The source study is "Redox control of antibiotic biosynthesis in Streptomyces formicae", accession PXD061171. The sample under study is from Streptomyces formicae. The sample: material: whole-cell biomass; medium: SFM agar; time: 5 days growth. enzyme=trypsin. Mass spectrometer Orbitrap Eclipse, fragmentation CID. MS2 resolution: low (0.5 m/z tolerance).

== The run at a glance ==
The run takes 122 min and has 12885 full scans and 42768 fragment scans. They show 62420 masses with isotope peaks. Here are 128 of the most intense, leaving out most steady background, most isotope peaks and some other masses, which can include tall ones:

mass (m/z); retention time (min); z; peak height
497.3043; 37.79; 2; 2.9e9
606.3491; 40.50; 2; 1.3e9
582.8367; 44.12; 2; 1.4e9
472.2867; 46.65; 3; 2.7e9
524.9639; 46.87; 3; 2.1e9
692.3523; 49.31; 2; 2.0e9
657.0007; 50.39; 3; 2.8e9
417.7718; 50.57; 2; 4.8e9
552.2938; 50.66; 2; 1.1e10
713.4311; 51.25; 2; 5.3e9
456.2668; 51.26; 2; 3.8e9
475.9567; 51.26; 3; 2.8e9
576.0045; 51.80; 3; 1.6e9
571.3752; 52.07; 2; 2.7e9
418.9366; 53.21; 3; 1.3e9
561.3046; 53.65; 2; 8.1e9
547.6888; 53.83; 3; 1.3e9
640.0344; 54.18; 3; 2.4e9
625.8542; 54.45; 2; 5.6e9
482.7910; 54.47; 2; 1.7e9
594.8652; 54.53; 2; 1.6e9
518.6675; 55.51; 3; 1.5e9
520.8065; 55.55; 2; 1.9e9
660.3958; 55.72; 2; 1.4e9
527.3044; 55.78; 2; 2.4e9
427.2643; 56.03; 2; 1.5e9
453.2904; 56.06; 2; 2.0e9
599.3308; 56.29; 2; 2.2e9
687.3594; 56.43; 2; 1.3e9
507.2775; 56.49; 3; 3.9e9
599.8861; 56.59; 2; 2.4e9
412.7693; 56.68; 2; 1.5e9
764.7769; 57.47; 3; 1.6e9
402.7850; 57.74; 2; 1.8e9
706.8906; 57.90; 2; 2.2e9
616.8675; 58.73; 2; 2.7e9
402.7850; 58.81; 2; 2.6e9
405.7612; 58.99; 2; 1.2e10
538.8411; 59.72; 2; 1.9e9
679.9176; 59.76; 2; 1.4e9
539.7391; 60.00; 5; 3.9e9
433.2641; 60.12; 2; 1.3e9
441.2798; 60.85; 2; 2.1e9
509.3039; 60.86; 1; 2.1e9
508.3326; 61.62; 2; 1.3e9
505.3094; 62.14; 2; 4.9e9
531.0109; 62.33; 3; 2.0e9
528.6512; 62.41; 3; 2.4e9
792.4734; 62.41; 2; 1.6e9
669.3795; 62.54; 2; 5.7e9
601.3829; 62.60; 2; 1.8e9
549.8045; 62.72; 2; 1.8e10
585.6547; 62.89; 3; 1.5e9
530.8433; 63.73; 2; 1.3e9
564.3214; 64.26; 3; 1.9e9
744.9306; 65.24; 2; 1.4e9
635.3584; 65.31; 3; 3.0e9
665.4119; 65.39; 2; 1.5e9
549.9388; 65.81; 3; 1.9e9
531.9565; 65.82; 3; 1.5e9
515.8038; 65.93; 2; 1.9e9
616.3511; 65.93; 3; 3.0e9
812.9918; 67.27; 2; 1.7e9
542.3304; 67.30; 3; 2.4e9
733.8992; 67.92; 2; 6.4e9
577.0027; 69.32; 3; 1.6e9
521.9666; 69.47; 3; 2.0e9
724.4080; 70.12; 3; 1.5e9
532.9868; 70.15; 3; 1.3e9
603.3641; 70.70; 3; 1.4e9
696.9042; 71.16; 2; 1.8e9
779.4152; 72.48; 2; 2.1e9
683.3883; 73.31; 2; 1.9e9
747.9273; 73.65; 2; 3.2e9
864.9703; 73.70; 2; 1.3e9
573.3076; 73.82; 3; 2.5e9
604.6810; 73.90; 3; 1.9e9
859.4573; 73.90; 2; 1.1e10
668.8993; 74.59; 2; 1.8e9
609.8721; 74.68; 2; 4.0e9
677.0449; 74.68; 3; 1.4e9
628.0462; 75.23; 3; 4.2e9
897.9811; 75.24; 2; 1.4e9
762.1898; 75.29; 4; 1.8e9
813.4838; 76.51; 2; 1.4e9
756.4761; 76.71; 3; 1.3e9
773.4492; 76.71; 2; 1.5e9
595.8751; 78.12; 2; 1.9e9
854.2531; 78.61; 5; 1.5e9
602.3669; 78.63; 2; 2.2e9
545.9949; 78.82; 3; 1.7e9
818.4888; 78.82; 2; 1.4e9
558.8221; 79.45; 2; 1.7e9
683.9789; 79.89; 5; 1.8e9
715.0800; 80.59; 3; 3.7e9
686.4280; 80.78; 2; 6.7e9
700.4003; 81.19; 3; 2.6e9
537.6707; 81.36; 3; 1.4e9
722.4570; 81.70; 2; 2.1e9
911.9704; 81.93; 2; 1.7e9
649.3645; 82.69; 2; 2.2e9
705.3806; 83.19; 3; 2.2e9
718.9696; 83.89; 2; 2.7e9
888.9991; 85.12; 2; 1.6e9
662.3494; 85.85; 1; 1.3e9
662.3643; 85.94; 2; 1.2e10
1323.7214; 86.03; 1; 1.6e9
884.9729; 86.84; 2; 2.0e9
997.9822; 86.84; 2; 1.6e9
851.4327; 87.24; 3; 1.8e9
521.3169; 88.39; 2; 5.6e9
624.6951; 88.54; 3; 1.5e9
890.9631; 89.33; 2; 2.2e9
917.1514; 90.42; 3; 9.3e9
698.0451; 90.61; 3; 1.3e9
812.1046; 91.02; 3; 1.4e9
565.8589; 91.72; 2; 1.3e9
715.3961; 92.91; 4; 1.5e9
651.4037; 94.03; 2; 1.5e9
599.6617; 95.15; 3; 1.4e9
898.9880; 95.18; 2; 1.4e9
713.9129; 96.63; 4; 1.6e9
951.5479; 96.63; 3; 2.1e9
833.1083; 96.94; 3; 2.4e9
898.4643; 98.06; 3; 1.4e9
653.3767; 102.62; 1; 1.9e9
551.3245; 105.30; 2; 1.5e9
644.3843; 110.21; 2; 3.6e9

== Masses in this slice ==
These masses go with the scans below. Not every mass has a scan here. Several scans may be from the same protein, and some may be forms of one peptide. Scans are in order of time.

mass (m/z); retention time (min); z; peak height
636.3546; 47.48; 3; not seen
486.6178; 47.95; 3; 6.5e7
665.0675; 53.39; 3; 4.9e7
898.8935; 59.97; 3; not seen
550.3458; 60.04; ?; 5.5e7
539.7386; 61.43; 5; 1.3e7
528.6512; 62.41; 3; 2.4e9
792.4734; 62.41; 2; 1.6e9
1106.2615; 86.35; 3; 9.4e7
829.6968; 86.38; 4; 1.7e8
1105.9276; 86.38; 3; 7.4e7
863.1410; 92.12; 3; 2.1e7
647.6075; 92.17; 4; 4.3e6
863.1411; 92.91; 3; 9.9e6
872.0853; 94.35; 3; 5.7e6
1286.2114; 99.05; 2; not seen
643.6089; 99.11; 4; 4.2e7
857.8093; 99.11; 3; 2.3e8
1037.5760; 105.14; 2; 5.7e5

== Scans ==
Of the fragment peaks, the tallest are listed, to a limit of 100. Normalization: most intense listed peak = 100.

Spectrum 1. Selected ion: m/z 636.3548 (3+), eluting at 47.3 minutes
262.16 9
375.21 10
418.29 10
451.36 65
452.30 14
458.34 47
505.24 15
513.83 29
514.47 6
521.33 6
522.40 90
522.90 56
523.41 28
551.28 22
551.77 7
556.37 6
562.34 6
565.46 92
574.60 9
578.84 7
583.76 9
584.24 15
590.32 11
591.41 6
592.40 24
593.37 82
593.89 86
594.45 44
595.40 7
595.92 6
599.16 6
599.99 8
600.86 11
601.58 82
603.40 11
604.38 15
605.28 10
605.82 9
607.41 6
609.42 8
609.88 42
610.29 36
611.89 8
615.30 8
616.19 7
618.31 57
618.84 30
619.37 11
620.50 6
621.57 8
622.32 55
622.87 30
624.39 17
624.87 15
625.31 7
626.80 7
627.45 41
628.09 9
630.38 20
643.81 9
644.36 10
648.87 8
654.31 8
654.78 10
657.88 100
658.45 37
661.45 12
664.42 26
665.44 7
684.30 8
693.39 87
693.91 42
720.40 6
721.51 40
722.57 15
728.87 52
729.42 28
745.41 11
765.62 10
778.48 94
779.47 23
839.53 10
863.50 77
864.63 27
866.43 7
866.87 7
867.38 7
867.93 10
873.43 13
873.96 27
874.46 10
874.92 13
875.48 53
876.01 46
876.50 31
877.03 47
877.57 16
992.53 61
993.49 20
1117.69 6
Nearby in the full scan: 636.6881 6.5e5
Hits:
1. (+304.21)-LTAASDEHGGAAAK(+304.21) | 99%
Source protein: Conserved membrane protein in copper uptake, YcnI (KY5_3980, A0A291QBQ3)
Explained peaks: 418.29 b1, 451.36 y1, 452.30 y1+i, 458.34 y7²⁺, 522.40 y2, 522.90 y8²⁺, 556.37 b8-H2O²⁺, 562.34 a3, 565.46 b8²⁺, 590.32 b3, 593.37 y3, 593.89 b9²⁺, 622.32 b10²⁺, 630.38 prec-H2O³⁺, 648.87 b11-H2O²⁺, 657.88 b11²⁺, 661.45 b4, 664.42 y4, 665.44 y4+i, 693.39 b12²⁺, 721.51 y5, 722.57 y5+i, 728.87 b13²⁺, 745.41 y13²⁺, 778.48 y6, 779.47 y6+i, 863.50 b6, 864.63 b6+i, 992.53 b7, 993.49 b7+i

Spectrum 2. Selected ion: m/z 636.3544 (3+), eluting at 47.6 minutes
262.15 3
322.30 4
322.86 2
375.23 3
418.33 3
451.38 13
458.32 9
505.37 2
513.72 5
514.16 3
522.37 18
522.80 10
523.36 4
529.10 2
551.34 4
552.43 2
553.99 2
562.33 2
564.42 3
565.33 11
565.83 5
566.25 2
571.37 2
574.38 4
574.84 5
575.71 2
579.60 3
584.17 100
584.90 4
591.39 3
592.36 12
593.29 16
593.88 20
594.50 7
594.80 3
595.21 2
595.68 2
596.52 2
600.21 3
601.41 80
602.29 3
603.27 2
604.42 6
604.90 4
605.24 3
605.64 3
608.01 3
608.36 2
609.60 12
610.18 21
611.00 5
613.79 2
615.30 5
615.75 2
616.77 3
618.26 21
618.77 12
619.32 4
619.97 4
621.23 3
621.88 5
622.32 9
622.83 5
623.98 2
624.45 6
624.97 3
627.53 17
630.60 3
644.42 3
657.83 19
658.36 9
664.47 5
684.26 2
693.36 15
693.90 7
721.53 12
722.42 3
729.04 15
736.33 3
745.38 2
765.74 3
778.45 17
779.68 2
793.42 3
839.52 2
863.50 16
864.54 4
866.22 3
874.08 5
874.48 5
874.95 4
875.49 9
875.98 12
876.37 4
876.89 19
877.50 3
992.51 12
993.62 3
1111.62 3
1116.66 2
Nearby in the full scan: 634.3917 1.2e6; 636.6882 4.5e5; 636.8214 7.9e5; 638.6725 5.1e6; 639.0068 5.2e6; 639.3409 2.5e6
Same precursor as scan 1 and at about the same time. Shared peaks include that scan's y2, y3, y4, y5, y6, y7²⁺, y8²⁺ and y13²⁺.
Hits:
1. (+304.21)-LTAASDEHGGAAAK(+304.21) | 99%
Source protein: Conserved membrane protein in copper uptake, YcnI (KY5_3980, A0A291QBQ3)
Explained peaks: 418.33 b1, 451.38 y1, 458.32 y7²⁺, 505.37 y2-NH3, 522.37 y2, 522.80 y8²⁺, 565.33 b8²⁺, 593.29 y3, 593.88 b9²⁺, 622.32 b10²⁺, 657.83 b11²⁺, 664.47 y4, 693.36 b12²⁺, 721.53 y5, 722.42 y5+i, 729.04 b13²⁺, 745.38 y13²⁺, 778.45 y6, 863.50 b6, 864.54 b6+i, 992.51 b7, 993.62 b7+i

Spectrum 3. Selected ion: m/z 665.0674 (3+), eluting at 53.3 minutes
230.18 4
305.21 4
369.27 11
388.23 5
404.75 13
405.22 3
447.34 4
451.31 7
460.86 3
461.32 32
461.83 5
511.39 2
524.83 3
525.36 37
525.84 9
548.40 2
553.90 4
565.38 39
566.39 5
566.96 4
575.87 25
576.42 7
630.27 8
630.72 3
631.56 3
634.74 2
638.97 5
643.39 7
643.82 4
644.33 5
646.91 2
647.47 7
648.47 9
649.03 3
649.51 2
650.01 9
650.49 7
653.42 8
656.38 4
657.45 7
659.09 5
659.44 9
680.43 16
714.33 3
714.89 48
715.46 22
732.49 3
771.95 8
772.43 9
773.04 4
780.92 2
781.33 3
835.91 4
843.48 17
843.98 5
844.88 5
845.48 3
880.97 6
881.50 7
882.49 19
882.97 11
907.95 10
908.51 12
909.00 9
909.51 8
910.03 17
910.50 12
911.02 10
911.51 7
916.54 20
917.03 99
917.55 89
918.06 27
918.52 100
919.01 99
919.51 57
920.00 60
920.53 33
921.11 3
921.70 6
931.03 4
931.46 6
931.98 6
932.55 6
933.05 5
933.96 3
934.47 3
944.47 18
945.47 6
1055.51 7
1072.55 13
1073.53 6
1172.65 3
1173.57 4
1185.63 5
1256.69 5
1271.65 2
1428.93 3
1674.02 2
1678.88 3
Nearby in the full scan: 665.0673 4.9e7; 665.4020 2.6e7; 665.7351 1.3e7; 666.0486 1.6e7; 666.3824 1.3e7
Hits:
1. (+304.21)-K(+304.21)AIQTYDNK(+304.21) | 95%
Source protein: Conserved membrane protein in copper uptake, YcnI (KY5_3980, A0A291QBQ3)
Explained peaks: 369.27 b1²⁺, 404.75 b2²⁺, 451.31 y1, 461.32 b3²⁺, 525.36 b4²⁺, 565.38 y2, 566.39 y2+i, 575.87 b5²⁺, 648.47 b6-H2O²⁺, 657.45 b6²⁺, 659.44 prec-H2O³⁺, 680.43 y3, 714.89 b7²⁺, 772.43 b8²⁺, 843.48 y4, 944.47 y5, 945.47 y5+i, 1055.51 y6-NH3, 1072.55 y6, 1073.53 y6+i, 1185.63 y7, 1256.69 y8, 1428.93 b7

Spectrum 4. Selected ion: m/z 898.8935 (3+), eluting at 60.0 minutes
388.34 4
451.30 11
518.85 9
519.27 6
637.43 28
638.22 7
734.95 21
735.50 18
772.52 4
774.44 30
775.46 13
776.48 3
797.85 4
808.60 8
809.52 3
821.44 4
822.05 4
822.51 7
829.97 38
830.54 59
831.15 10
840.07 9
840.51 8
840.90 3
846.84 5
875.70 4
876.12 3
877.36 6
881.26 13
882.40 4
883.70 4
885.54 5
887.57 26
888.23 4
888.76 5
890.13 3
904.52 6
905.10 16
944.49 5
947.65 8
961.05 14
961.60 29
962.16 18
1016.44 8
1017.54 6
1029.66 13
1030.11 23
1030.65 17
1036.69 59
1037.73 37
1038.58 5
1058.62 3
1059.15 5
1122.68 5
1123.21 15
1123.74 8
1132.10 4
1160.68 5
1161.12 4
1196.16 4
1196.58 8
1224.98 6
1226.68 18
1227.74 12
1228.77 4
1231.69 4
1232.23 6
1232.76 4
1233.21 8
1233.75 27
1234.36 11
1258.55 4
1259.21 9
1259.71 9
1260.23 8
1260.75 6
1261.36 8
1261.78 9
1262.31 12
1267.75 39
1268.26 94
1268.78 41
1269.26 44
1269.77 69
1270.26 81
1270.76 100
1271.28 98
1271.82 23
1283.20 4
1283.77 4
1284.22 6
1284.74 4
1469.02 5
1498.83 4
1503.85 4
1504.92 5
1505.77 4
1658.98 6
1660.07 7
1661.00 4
Hits:
1. (+304.21)-AK(+304.21)LDK(+304.21)PLEIHGEK(+304.21) | 99%
Source protein: Conserved membrane protein in copper uptake, YcnI (KY5_3980, A0A291QBQ3)
Explained peaks: 451.30 y1, 518.85 b4²⁺, 637.43 y3, 734.95 b5²⁺, 774.44 y4, 775.46 y4+i, 808.60 b2, 809.52 b2+i, 829.97 y9²⁺, 840.07 b7²⁺, 887.57 y5, 961.60 b9²⁺, 1016.44 y6, 1017.54 y6+i, 1030.11 b10²⁺, 1036.69 b4, 1037.73 b4+i, 1122.68 b12²⁺, 1226.68 y8, 1227.74 y8+i, 1469.02 b5, 1658.98 y9, 1660.07 y9+i

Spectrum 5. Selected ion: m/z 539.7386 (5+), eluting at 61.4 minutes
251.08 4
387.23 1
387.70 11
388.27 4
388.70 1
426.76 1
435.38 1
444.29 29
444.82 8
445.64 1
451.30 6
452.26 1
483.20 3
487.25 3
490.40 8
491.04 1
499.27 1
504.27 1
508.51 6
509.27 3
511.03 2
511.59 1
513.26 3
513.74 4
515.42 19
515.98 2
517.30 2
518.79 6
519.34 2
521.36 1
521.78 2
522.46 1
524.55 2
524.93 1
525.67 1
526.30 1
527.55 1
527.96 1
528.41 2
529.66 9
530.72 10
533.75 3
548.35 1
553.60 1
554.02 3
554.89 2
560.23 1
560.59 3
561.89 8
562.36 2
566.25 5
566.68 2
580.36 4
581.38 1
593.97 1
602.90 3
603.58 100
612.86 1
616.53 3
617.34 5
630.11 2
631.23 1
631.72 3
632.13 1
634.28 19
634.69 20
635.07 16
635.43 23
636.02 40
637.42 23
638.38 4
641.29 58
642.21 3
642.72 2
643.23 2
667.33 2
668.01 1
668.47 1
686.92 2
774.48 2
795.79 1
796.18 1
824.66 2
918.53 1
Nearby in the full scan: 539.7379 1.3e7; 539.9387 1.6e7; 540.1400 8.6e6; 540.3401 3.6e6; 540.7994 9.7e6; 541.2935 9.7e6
Same neutral mass as scan 4, at another charge. Shared peaks include scan 4's y1, y3 and y4.
Hits:
1. (+304.21)-AK(+304.21)LDK(+304.21)PLEIHGEK(+304.21) | 99%
Source protein: Conserved membrane protein in copper uptake, YcnI (KY5_3980, A0A291QBQ3)
Explained peaks: 387.70 y4²⁺, 444.29 y5²⁺, 451.30 y1, 452.26 y1+i, 580.36 y2, 581.38 y2+i, 603.58 b8³⁺, 637.42 y3, 638.38 y3+i, 641.29 b9³⁺, 774.48 y4

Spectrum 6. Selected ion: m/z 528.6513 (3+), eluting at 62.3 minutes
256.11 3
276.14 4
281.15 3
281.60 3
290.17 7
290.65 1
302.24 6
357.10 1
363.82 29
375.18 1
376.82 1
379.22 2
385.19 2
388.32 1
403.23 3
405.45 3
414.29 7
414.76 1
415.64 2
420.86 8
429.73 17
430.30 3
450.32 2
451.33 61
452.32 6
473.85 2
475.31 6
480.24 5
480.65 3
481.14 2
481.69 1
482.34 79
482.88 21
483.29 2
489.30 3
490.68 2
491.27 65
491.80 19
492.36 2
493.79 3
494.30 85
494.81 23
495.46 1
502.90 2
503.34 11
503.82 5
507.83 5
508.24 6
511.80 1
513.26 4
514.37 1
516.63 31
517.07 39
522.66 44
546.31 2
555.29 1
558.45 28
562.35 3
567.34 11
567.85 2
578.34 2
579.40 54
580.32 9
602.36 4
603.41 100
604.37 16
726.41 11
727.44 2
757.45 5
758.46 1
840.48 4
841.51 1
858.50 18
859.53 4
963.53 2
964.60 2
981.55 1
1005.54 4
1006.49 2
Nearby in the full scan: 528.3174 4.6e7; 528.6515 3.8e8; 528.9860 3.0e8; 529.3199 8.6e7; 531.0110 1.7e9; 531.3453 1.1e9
Hits:
1. (+304.21)-GIQPGTFQK(+304.21) | 99%
Source protein: Conserved membrane protein in copper uptake, YcnI (KY5_3980, A0A291QBQ3)
Explained peaks: 290.17 y2²⁺, 363.82 y3²⁺, 414.29 y4²⁺, 420.86 b6-H2O²⁺, 429.73 b6²⁺, 451.33 y1, 452.32 y1+i, 475.31 b2, 482.34 y6-H2O²⁺, 491.27 y6²⁺, 494.30 b7-H2O²⁺, 503.34 b7²⁺, 522.66 prec-H2O³⁺, 558.45 b8-H2O²⁺, 562.35 y2-NH3, 567.34 b8²⁺, 579.40 y2, 580.32 y2+i, 603.41 b3, 604.37 b3+i, 726.41 y3, 727.44 y3+i, 757.45 b5, 758.46 b5+i, 840.48 b6-H2O, 858.50 b6, 859.53 b6+i, 963.53 y6-H2O, 964.60 y6-H2O+i, 1005.54 b7, 1006.49 b7+i

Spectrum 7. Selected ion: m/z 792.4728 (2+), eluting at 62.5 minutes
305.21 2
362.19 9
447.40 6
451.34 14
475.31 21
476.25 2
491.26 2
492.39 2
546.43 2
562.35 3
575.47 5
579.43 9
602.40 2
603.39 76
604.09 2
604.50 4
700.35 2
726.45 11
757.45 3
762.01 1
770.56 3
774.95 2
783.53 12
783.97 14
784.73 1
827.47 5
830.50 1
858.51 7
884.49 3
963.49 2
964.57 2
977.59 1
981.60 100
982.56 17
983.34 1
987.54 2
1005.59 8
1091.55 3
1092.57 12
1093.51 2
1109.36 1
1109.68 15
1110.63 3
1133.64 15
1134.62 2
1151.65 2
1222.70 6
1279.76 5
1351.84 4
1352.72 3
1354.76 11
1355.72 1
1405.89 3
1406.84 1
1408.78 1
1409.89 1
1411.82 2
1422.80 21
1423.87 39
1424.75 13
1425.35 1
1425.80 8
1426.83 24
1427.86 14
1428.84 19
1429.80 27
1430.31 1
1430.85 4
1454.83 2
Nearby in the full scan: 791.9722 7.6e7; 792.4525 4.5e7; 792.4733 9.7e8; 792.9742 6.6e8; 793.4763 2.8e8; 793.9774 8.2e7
Same neutral mass as scan 6, in a different charge state and at about the same time. The peaks in common include scan 6's b3, b5, b6, b7, y1, y2, y3 and y6²⁺.
Hits:
1. (+304.21)-GIQPGTFQK(+304.21) | 99%
Source protein: Conserved membrane protein in copper uptake, YcnI (KY5_3980, A0A291QBQ3)
Explained peaks: 362.19 b1, 447.40 a2, 451.34 y1, 475.31 b2, 476.25 b2+i, 491.26 y6²⁺, 562.35 y2-NH3, 575.47 a3, 579.43 y2, 603.39 b3, 726.45 y3, 757.45 b5, 783.53 prec-H2O²⁺, 827.47 y4, 858.51 b6, 884.49 y5, 963.49 y6-H2O, 981.60 y6, 982.56 y6+i, 987.54 b7-H2O, 1005.59 b7, 1091.55 y7-H2O, 1092.57 y7-NH3, 1093.51 y7-NH3+i, 1109.68 y7, 1110.63 y7+i, 1133.64 b8, 1134.62 b8+i, 1222.70 y8

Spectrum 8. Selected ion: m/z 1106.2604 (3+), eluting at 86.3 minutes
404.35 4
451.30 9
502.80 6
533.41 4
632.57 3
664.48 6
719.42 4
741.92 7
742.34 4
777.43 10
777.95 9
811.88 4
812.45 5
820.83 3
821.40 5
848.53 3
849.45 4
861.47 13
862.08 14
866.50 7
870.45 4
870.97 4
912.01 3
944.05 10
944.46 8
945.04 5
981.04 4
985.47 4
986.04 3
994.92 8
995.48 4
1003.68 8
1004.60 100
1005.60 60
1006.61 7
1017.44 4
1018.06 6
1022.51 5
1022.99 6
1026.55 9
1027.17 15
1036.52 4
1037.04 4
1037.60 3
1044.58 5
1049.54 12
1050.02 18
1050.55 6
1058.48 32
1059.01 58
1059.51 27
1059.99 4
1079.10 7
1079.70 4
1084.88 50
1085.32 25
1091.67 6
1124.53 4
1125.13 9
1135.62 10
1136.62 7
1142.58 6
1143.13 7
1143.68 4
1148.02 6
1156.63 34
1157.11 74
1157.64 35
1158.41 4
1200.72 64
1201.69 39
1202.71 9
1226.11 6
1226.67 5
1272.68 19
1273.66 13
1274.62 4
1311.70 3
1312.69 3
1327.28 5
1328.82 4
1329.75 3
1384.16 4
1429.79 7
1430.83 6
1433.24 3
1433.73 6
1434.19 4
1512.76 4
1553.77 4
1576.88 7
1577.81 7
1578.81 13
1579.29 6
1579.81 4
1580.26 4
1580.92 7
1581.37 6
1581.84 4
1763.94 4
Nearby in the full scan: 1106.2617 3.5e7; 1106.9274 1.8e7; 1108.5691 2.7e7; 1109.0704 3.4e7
Hits:
1. (+304.21)-VEVSFPGDHPLASVM(+15.99)TQ(+0.98)PVPGWNVK(+304.21) | 70%
Source protein: Conserved membrane protein in copper uptake, YcnI (KY5_3980, A0A291QBQ3), if the peptide is right
Explained peaks: 404.35 b1, 451.30 y1, 632.57 b3, 664.48 y3, 719.42 b4, 777.43 b12²⁺, 848.53 b5-H2O, 866.50 b5, 870.45 b14²⁺, 944.05 b15²⁺, 1004.60 y6, 1005.60 y6+i, 1050.02 b17-H2O²⁺, 1059.01 b17²⁺, 1091.67 y17²⁺, 1135.62 b8, 1136.62 b8+i, 1157.11 b19²⁺, 1200.72 y8, 1201.69 y8+i, 1272.68 b9, 1273.66 b9+i, 1312.69 y9-NH3, 1327.28 b22²⁺, 1433.73 b24²⁺, 1553.77 b12, 1763.94 y13

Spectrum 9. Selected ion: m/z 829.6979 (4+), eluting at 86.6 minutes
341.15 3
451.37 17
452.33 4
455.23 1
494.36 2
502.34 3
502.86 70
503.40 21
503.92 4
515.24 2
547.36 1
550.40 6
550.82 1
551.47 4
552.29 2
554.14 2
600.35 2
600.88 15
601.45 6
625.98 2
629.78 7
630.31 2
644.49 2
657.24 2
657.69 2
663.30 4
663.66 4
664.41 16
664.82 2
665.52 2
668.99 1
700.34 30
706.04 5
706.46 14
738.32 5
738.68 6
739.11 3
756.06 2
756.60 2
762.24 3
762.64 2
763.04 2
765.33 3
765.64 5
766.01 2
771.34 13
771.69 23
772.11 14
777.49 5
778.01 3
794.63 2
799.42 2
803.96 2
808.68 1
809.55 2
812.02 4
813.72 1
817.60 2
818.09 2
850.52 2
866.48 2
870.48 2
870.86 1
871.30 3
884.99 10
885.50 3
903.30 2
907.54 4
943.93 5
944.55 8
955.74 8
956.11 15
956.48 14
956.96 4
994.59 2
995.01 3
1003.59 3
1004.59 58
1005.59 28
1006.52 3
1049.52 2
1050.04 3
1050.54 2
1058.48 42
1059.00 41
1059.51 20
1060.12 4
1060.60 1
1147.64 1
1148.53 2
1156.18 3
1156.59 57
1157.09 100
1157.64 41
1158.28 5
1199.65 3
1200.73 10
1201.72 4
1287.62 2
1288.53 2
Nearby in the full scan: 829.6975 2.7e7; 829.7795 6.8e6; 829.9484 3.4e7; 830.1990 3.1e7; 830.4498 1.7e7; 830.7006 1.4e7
Hits:
1. (+304.21)-VEVSFPGDHPLASVM(+15.99)TQPVPGWNVK(+304.21) | 98%
Source protein: Conserved membrane protein in copper uptake, YcnI (KY5_3980, A0A291QBQ3)
Explained peaks: 451.37 y1, 452.33 y1+i, 502.86 y6²⁺, 550.40 y2, 600.88 y8²⁺, 664.41 y3, 777.49 b12²⁺, 870.48 b14²⁺, 907.54 y5, 1004.59 y6, 1005.59 y6+i, 1058.48 b17²⁺, 1157.09 b19²⁺, 1200.73 y8, 1201.72 y8+i

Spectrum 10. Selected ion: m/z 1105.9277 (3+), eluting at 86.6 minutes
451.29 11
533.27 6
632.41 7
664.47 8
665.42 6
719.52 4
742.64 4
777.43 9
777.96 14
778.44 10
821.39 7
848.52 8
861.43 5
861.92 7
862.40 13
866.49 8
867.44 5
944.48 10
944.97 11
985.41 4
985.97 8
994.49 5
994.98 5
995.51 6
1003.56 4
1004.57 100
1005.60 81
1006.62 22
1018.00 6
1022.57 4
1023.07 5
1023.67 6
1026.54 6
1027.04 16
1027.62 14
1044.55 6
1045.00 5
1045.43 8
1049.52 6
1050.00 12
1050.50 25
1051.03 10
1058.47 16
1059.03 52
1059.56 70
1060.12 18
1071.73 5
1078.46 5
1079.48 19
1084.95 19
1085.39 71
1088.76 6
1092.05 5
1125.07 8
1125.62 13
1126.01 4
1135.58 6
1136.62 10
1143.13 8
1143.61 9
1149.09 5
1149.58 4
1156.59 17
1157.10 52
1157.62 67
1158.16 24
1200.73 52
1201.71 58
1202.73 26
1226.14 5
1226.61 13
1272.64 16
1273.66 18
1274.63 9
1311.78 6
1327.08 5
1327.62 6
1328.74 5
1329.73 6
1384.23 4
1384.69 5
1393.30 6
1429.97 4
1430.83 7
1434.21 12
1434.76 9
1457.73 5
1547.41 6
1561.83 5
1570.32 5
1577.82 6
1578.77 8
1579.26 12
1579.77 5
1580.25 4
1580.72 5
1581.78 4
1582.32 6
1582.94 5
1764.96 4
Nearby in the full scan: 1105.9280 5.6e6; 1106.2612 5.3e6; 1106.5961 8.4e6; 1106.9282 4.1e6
The same neutral mass as scan 9, at another charge and at about the same time. Recurring here: scan 9's b12²⁺, b19²⁺, y1, y3, y6 and y8.
Hits:
1. (+304.21)-VEVSFPGDHPLASVM(+15.99)TQPVPGWNVK(+304.21) | 99%
Source protein: Conserved membrane protein in copper uptake, YcnI (KY5_3980, A0A291QBQ3)
Explained peaks: 451.29 y1, 533.27 b2, 632.41 b3, 664.47 y3, 719.52 b4, 777.43 b12²⁺, 848.52 b5-H2O, 866.49 b5, 867.44 b5+i, 944.48 b15²⁺, 994.49 b16²⁺, 1004.57 y6, 1005.60 y6+i, 1022.57 y16²⁺, 1050.00 b17-NH3²⁺ or b17-H2O²⁺, 1059.03 b17²⁺, 1135.58 b8, 1157.10 b19²⁺, 1200.73 y8, 1272.64 b9, 1311.78 y9-NH3, 1429.97 y10

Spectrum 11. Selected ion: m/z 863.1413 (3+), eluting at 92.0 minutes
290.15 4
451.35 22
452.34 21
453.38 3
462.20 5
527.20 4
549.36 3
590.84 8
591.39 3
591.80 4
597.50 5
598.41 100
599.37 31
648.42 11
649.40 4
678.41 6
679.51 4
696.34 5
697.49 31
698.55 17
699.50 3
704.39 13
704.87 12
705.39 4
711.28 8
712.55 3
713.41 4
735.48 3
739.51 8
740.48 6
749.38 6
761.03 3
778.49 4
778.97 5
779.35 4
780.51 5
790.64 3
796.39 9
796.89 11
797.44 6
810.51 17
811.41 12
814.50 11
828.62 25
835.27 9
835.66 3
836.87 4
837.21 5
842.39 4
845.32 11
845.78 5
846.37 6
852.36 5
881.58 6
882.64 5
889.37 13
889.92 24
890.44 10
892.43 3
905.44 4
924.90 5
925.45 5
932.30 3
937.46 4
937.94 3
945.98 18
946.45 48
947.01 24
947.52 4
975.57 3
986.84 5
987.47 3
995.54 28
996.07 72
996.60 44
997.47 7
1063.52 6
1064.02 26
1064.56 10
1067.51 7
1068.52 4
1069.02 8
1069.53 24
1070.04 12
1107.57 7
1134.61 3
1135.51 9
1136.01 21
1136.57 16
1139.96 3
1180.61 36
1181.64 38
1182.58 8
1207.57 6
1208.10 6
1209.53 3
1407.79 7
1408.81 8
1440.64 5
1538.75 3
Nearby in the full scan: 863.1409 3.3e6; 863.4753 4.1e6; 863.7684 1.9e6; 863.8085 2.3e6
Hits:
1. (+304.21)-FPVSM(+15.99)GQLPENADALVFK(+304.21) | 99%
Source protein: Conserved membrane protein in copper uptake, YcnI (KY5_3980, A0A291QBQ3)
Explained peaks: 451.35 y1, 549.36 b2, 590.84 b8²⁺, 598.41 y2, 599.37 y2+i, 648.42 b3, 649.40 b3+i, 697.49 y3, 698.55 y3+i, 704.87 y10²⁺, 735.48 b4, 796.89 b12²⁺, 810.51 y4, 881.58 y5, 889.92 b14²⁺, 946.45 b15²⁺, 995.54 b16²⁺, 996.60 y6, 997.47 y6+i, 1069.53 b17²⁺, 1180.61 b8, 1181.64 y8, 1182.58 y8+i, 1407.79 y10

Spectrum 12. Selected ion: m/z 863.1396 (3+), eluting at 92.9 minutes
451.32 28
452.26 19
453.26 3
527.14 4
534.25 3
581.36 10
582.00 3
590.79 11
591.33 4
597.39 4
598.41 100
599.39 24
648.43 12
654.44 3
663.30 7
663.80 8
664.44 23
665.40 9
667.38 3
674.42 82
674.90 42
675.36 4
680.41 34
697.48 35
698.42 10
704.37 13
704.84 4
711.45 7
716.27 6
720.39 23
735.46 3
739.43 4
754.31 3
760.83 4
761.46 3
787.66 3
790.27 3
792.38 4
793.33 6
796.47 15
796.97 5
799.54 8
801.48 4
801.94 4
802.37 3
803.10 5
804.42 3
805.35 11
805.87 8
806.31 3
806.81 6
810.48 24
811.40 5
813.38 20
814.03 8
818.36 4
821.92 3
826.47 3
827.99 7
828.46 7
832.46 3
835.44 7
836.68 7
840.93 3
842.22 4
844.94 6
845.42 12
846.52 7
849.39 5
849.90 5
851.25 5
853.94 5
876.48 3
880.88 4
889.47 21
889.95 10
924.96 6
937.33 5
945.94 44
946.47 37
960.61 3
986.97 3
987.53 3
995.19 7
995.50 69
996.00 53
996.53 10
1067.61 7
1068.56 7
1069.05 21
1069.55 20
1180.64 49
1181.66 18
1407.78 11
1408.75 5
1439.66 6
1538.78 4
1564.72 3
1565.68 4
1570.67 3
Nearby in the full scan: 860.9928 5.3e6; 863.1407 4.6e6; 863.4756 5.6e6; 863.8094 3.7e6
Same precursor as scan 11. Recurring here: that scan's b16²⁺, b17²⁺, y1, y2, y3, y4, y8 and y10.
Hits:
1. (+304.21)-FPVSM(+15.99)GQLPENADALVFK(+304.21) | 98%
Source protein: Conserved membrane protein in copper uptake, YcnI (KY5_3980, A0A291QBQ3)
Explained peaks: 451.32 y1, 581.36 y2-NH3, 590.79 b8²⁺, 598.41 y2, 599.39 y2+i, 648.43 b3, 680.41 y3-NH3, 697.48 y3, 698.42 y3+i, 704.37 y10²⁺ or b10²⁺, 735.46 b4, 796.47 b12²⁺, 810.48 y4, 811.40 y4+i, 889.47 b14²⁺, 945.94 b15²⁺, 995.50 b16²⁺, 1069.55 b17²⁺, 1180.64 b8, 1181.66 y8, 1407.78 y10, 1408.75 y10+i

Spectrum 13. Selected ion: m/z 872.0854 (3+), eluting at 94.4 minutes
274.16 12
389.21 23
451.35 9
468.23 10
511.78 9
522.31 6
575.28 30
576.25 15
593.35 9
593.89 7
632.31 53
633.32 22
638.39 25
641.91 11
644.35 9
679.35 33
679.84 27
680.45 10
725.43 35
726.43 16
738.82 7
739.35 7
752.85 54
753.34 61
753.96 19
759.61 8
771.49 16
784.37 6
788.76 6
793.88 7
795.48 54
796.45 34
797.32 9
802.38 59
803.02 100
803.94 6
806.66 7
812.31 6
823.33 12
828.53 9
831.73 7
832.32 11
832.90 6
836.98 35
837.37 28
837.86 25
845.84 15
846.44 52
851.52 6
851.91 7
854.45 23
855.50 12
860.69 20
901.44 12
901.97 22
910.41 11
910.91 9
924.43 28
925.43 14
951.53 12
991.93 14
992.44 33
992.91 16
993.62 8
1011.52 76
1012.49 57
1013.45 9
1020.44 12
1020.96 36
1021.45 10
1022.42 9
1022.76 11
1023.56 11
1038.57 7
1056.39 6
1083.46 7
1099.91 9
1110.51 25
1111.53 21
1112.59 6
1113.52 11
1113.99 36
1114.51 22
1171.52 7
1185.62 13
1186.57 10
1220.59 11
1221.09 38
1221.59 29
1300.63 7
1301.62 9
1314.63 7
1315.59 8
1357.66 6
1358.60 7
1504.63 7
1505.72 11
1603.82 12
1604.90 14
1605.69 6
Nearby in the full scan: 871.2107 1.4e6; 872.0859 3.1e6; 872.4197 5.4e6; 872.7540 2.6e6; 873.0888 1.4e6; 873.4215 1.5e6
Hits:
1. (+304.21)-YGLSPEAYDGFVSEYGWDVR | 99%
Source protein: Aminoglycoside phosphotransferase domain-containing protein (KY5_6316c, A0A291QIM6)
Explained peaks: 274.16 y2, 389.21 y3, 468.23 b1, 575.28 y4, 576.25 y4+i, 632.31 y5, 633.32 y5+i, 638.39 b3, 679.35 b10²⁺, 725.43 b4, 726.43 b4+i, 753.34 b11²⁺, 795.48 y6, 796.45 y6+i, 802.38 b12²⁺, 823.33 y14-H2O²⁺, 832.32 y14²⁺, 836.98 b13-H2O²⁺, 845.84 b13²⁺, 901.44 b14-H2O²⁺, 910.41 b14²⁺, 924.43 y7, 925.43 y7+i, 951.53 b6, 992.44 b15²⁺, 1011.52 y8, 1012.49 y8+i, 1020.96 b16²⁺, 1110.51 y9, 1111.53 y9+i, 1113.99 b17²⁺, 1171.52 b18²⁺, 1185.62 b8, 1186.57 b8+i, 1220.59 b19²⁺, 1300.63 b9, 1314.63 y11, 1357.66 b10, 1504.63 b11, 1603.82 b12, 1604.90 b12+i

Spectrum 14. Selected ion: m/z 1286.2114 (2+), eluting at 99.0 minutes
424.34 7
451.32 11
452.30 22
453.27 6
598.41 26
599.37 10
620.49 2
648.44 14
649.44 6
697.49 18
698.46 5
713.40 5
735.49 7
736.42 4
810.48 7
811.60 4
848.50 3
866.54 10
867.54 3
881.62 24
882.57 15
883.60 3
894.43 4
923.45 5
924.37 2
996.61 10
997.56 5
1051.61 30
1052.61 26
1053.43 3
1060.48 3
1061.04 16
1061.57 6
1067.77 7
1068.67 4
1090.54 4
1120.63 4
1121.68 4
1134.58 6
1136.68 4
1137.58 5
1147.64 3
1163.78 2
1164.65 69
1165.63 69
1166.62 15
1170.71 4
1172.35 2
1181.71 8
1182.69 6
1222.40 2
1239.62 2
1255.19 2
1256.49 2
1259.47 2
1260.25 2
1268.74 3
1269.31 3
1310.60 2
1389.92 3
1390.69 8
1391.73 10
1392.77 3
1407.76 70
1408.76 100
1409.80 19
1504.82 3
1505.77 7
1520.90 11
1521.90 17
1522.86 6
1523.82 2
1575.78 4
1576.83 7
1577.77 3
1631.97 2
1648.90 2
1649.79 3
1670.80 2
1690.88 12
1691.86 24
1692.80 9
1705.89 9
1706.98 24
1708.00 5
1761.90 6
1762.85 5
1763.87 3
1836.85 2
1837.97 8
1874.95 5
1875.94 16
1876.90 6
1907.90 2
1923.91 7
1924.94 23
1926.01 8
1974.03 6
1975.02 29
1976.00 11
Relative to scan 12, the neutral mass is about 15.99 Da lighter. Recurring here: that scan's b3, b4, y1, y2, y3, y4, y8 and y10. Moved by the same mass: that scan's b8 to 1164.65.
Hits:
1. (+304.21)-FPVSMGQLPENADALVFK(+304.21) | 99%
Source protein: Conserved membrane protein in copper uptake, YcnI (KY5_3980, A0A291QBQ3)
Explained peaks: 424.34 a1, 451.32 y1, 452.30 b1, 453.27 b1+i, 598.41 y2, 599.37 y2+i, 620.49 a3, 648.44 b3, 649.44 b3+i, 697.49 y3, 698.46 y3+i, 735.49 b4, 736.42 b4+i, 810.48 y4, 811.60 y4+i, 848.50 b5-H2O, 866.54 b5, 867.54 b5+i, 881.62 y5, 882.57 y5+i, 923.45 b6, 924.37 b6+i, 996.61 y6, 997.56 y6+i, 1051.61 b7, 1067.77 y7, 1068.67 y7+i, 1136.68 a8, 1147.64 b8-NH3, 1163.78 y8-H2O, 1164.65 b8, 1181.71 y8, 1182.69 y8+i, 1407.76 y10, 1504.82 b11, 1520.90 y11, 1575.78 b12, 1631.97 y12-NH3, 1648.90 y12, 1690.88 b13, 1705.89 y13, 1761.90 b14, 1762.85 b14+i, 1874.95 b15, 1974.03 b16

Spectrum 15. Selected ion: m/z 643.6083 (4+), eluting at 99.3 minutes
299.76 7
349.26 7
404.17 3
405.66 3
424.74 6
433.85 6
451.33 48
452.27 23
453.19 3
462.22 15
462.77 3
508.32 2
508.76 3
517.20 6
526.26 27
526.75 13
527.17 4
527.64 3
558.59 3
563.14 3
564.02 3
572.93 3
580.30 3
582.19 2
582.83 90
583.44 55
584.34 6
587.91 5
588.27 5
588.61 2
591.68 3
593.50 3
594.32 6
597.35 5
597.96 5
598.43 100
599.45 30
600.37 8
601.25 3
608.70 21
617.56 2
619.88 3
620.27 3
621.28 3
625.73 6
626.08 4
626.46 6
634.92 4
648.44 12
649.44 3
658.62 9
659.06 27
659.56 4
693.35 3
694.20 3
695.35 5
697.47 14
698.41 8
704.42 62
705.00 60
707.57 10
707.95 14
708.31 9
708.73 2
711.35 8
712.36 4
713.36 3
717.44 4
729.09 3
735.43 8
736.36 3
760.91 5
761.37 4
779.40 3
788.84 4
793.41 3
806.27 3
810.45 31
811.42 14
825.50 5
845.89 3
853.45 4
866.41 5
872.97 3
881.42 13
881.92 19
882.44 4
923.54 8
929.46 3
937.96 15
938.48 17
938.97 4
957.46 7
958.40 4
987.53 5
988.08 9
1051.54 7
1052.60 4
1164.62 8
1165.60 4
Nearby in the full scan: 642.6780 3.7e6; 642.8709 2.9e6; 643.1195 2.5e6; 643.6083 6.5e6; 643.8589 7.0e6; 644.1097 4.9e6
Same neutral mass as scan 14, in a different charge state and at about the same time. Shared peaks include that scan's b4, b5, b6, b7, y1, y2, y3 and y4.
Hits:
1. (+304.21)-FPVSMGQLPENADALVFK(+304.21) | 99%
Source protein: Conserved membrane protein in copper uptake, YcnI (KY5_3980, A0A291QBQ3)
Explained peaks: 451.33 y1, 462.22 b6²⁺, 582.83 b8²⁺, 598.43 y2, 599.45 y2+i, 648.44 b3, 649.44 b3+i, 697.47 y3, 698.41 y3+i, 704.42 y10²⁺, 717.44 b4-H2O, 735.43 b4, 736.36 b4+i, 760.91 y11²⁺, 810.45 y4, 811.42 y4+i, 853.45 y13²⁺, 866.41 b5, 881.92 b14²⁺, 923.54 b6, 938.48 b15²⁺, 1051.54 b7, 1052.60 b7+i

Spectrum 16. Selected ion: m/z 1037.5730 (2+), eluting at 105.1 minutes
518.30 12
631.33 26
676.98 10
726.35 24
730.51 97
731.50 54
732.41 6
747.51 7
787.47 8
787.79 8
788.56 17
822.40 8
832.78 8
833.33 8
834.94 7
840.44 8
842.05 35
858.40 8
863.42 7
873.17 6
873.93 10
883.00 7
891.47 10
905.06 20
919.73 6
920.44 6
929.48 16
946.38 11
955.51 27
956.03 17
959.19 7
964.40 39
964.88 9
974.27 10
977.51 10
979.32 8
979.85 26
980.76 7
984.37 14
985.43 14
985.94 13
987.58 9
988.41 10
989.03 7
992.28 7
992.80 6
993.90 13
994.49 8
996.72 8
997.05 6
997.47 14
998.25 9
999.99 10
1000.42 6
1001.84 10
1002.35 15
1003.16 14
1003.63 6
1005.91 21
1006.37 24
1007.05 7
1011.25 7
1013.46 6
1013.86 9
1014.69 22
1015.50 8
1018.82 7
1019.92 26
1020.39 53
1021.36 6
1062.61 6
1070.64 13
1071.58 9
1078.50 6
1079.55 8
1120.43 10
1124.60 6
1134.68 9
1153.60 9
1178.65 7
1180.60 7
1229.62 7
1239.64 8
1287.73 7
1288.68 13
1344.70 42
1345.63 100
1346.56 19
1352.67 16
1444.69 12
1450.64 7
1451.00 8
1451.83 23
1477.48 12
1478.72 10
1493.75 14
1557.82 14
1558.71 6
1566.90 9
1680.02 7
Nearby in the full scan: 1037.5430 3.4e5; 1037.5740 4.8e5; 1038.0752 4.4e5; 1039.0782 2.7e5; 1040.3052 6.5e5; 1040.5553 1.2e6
Hits:
1. (+304.21)-NVLVGPEGPALVDLETF | 65%
Source protein: Aminoglycoside phosphotransferase domain-containing protein (KY5_6316c, A0A291QIM6), if the peptide is right
Explained peaks: 518.30 b2, 631.33 b3, 730.51 b4, 731.50 b4+i, 787.47 b5, 996.72 b7-NH3, 1013.86 b7, 1070.64 b8, 1071.58 b8+i, 1287.73 y12, 1344.70 y13, 1451.00 b12

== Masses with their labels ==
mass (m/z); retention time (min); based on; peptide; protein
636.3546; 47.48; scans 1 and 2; (+304.21)-LTAASDEHGGAAAK(+304.21); Conserved membrane protein in copper uptake, YcnI (A0A291QBQ3)
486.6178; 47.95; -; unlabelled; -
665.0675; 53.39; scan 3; (+304.21)-K(+304.21)AIQTYDNK(+304.21); Conserved membrane protein in copper uptake, YcnI (A0A291QBQ3)
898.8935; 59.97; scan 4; (+304.21)-AK(+304.21)LDK(+304.21)PLEIHGEK(+304.21); Conserved membrane protein in copper uptake, YcnI (A0A291QBQ3)
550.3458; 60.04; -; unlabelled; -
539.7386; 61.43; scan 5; (+304.21)-AK(+304.21)LDK(+304.21)PLEIHGEK(+304.21); Conserved membrane protein in copper uptake, YcnI (A0A291QBQ3)
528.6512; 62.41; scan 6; (+304.21)-GIQPGTFQK(+304.21); Conserved membrane protein in copper uptake, YcnI (A0A291QBQ3)
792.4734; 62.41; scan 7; (+304.21)-GIQPGTFQK(+304.21); Conserved membrane protein in copper uptake, YcnI (A0A291QBQ3)
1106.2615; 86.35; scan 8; (+304.21)-VEVSFPGDHPLASVM(+15.99)TQ(+0.98)PVPGWNVK(+304.21) (uncertain); Conserved membrane protein in copper uptake, YcnI (A0A291QBQ3), if the peptide is right
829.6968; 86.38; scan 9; (+304.21)-VEVSFPGDHPLASVM(+15.99)TQPVPGWNVK(+304.21); Conserved membrane protein in copper uptake, YcnI (A0A291QBQ3)
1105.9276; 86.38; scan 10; (+304.21)-VEVSFPGDHPLASVM(+15.99)TQPVPGWNVK(+304.21); Conserved membrane protein in copper uptake, YcnI (A0A291QBQ3)
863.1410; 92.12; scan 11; (+304.21)-FPVSM(+15.99)GQLPENADALVFK(+304.21); Conserved membrane protein in copper uptake, YcnI (A0A291QBQ3)
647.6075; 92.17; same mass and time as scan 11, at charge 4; (+304.21)-FPVSM(+15.99)GQLPENADALVFK(+304.21); Conserved membrane protein in copper uptake, YcnI (A0A291QBQ3)
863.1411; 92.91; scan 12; (+304.21)-FPVSM(+15.99)GQLPENADALVFK(+304.21); Conserved membrane protein in copper uptake, YcnI (A0A291QBQ3)
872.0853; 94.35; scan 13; (+304.21)-YGLSPEAYDGFVSEYGWDVR; Aminoglycoside phosphotransferase domain-containing protein (A0A291QIM6)
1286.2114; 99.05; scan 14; (+304.21)-FPVSMGQLPENADALVFK(+304.21); Conserved membrane protein in copper uptake, YcnI (A0A291QBQ3)
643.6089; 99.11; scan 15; (+304.21)-FPVSMGQLPENADALVFK(+304.21); Conserved membrane protein in copper uptake, YcnI (A0A291QBQ3)
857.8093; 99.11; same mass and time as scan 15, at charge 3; (+304.21)-FPVSMGQLPENADALVFK(+304.21); Conserved membrane protein in copper uptake, YcnI (A0A291QBQ3)
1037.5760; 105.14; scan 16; (+304.21)-NVLVGPEGPALVDLETF (uncertain); Aminoglycoside phosphotransferase domain-containing protein (A0A291QIM6), if the peptide is right

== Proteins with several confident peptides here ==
- Scans 1, 2, 3, 4, 5, 6, 7, 9, 10, 11, 12, 14 and 15: 6 peptides of Conserved membrane protein in copper uptake, YcnI (KY5_3980, A0A291QBQ3). These scans cover residues 61-85, 89-101, 117-151 and 176-189 of its 240 residues. Scan 8 may belong here too.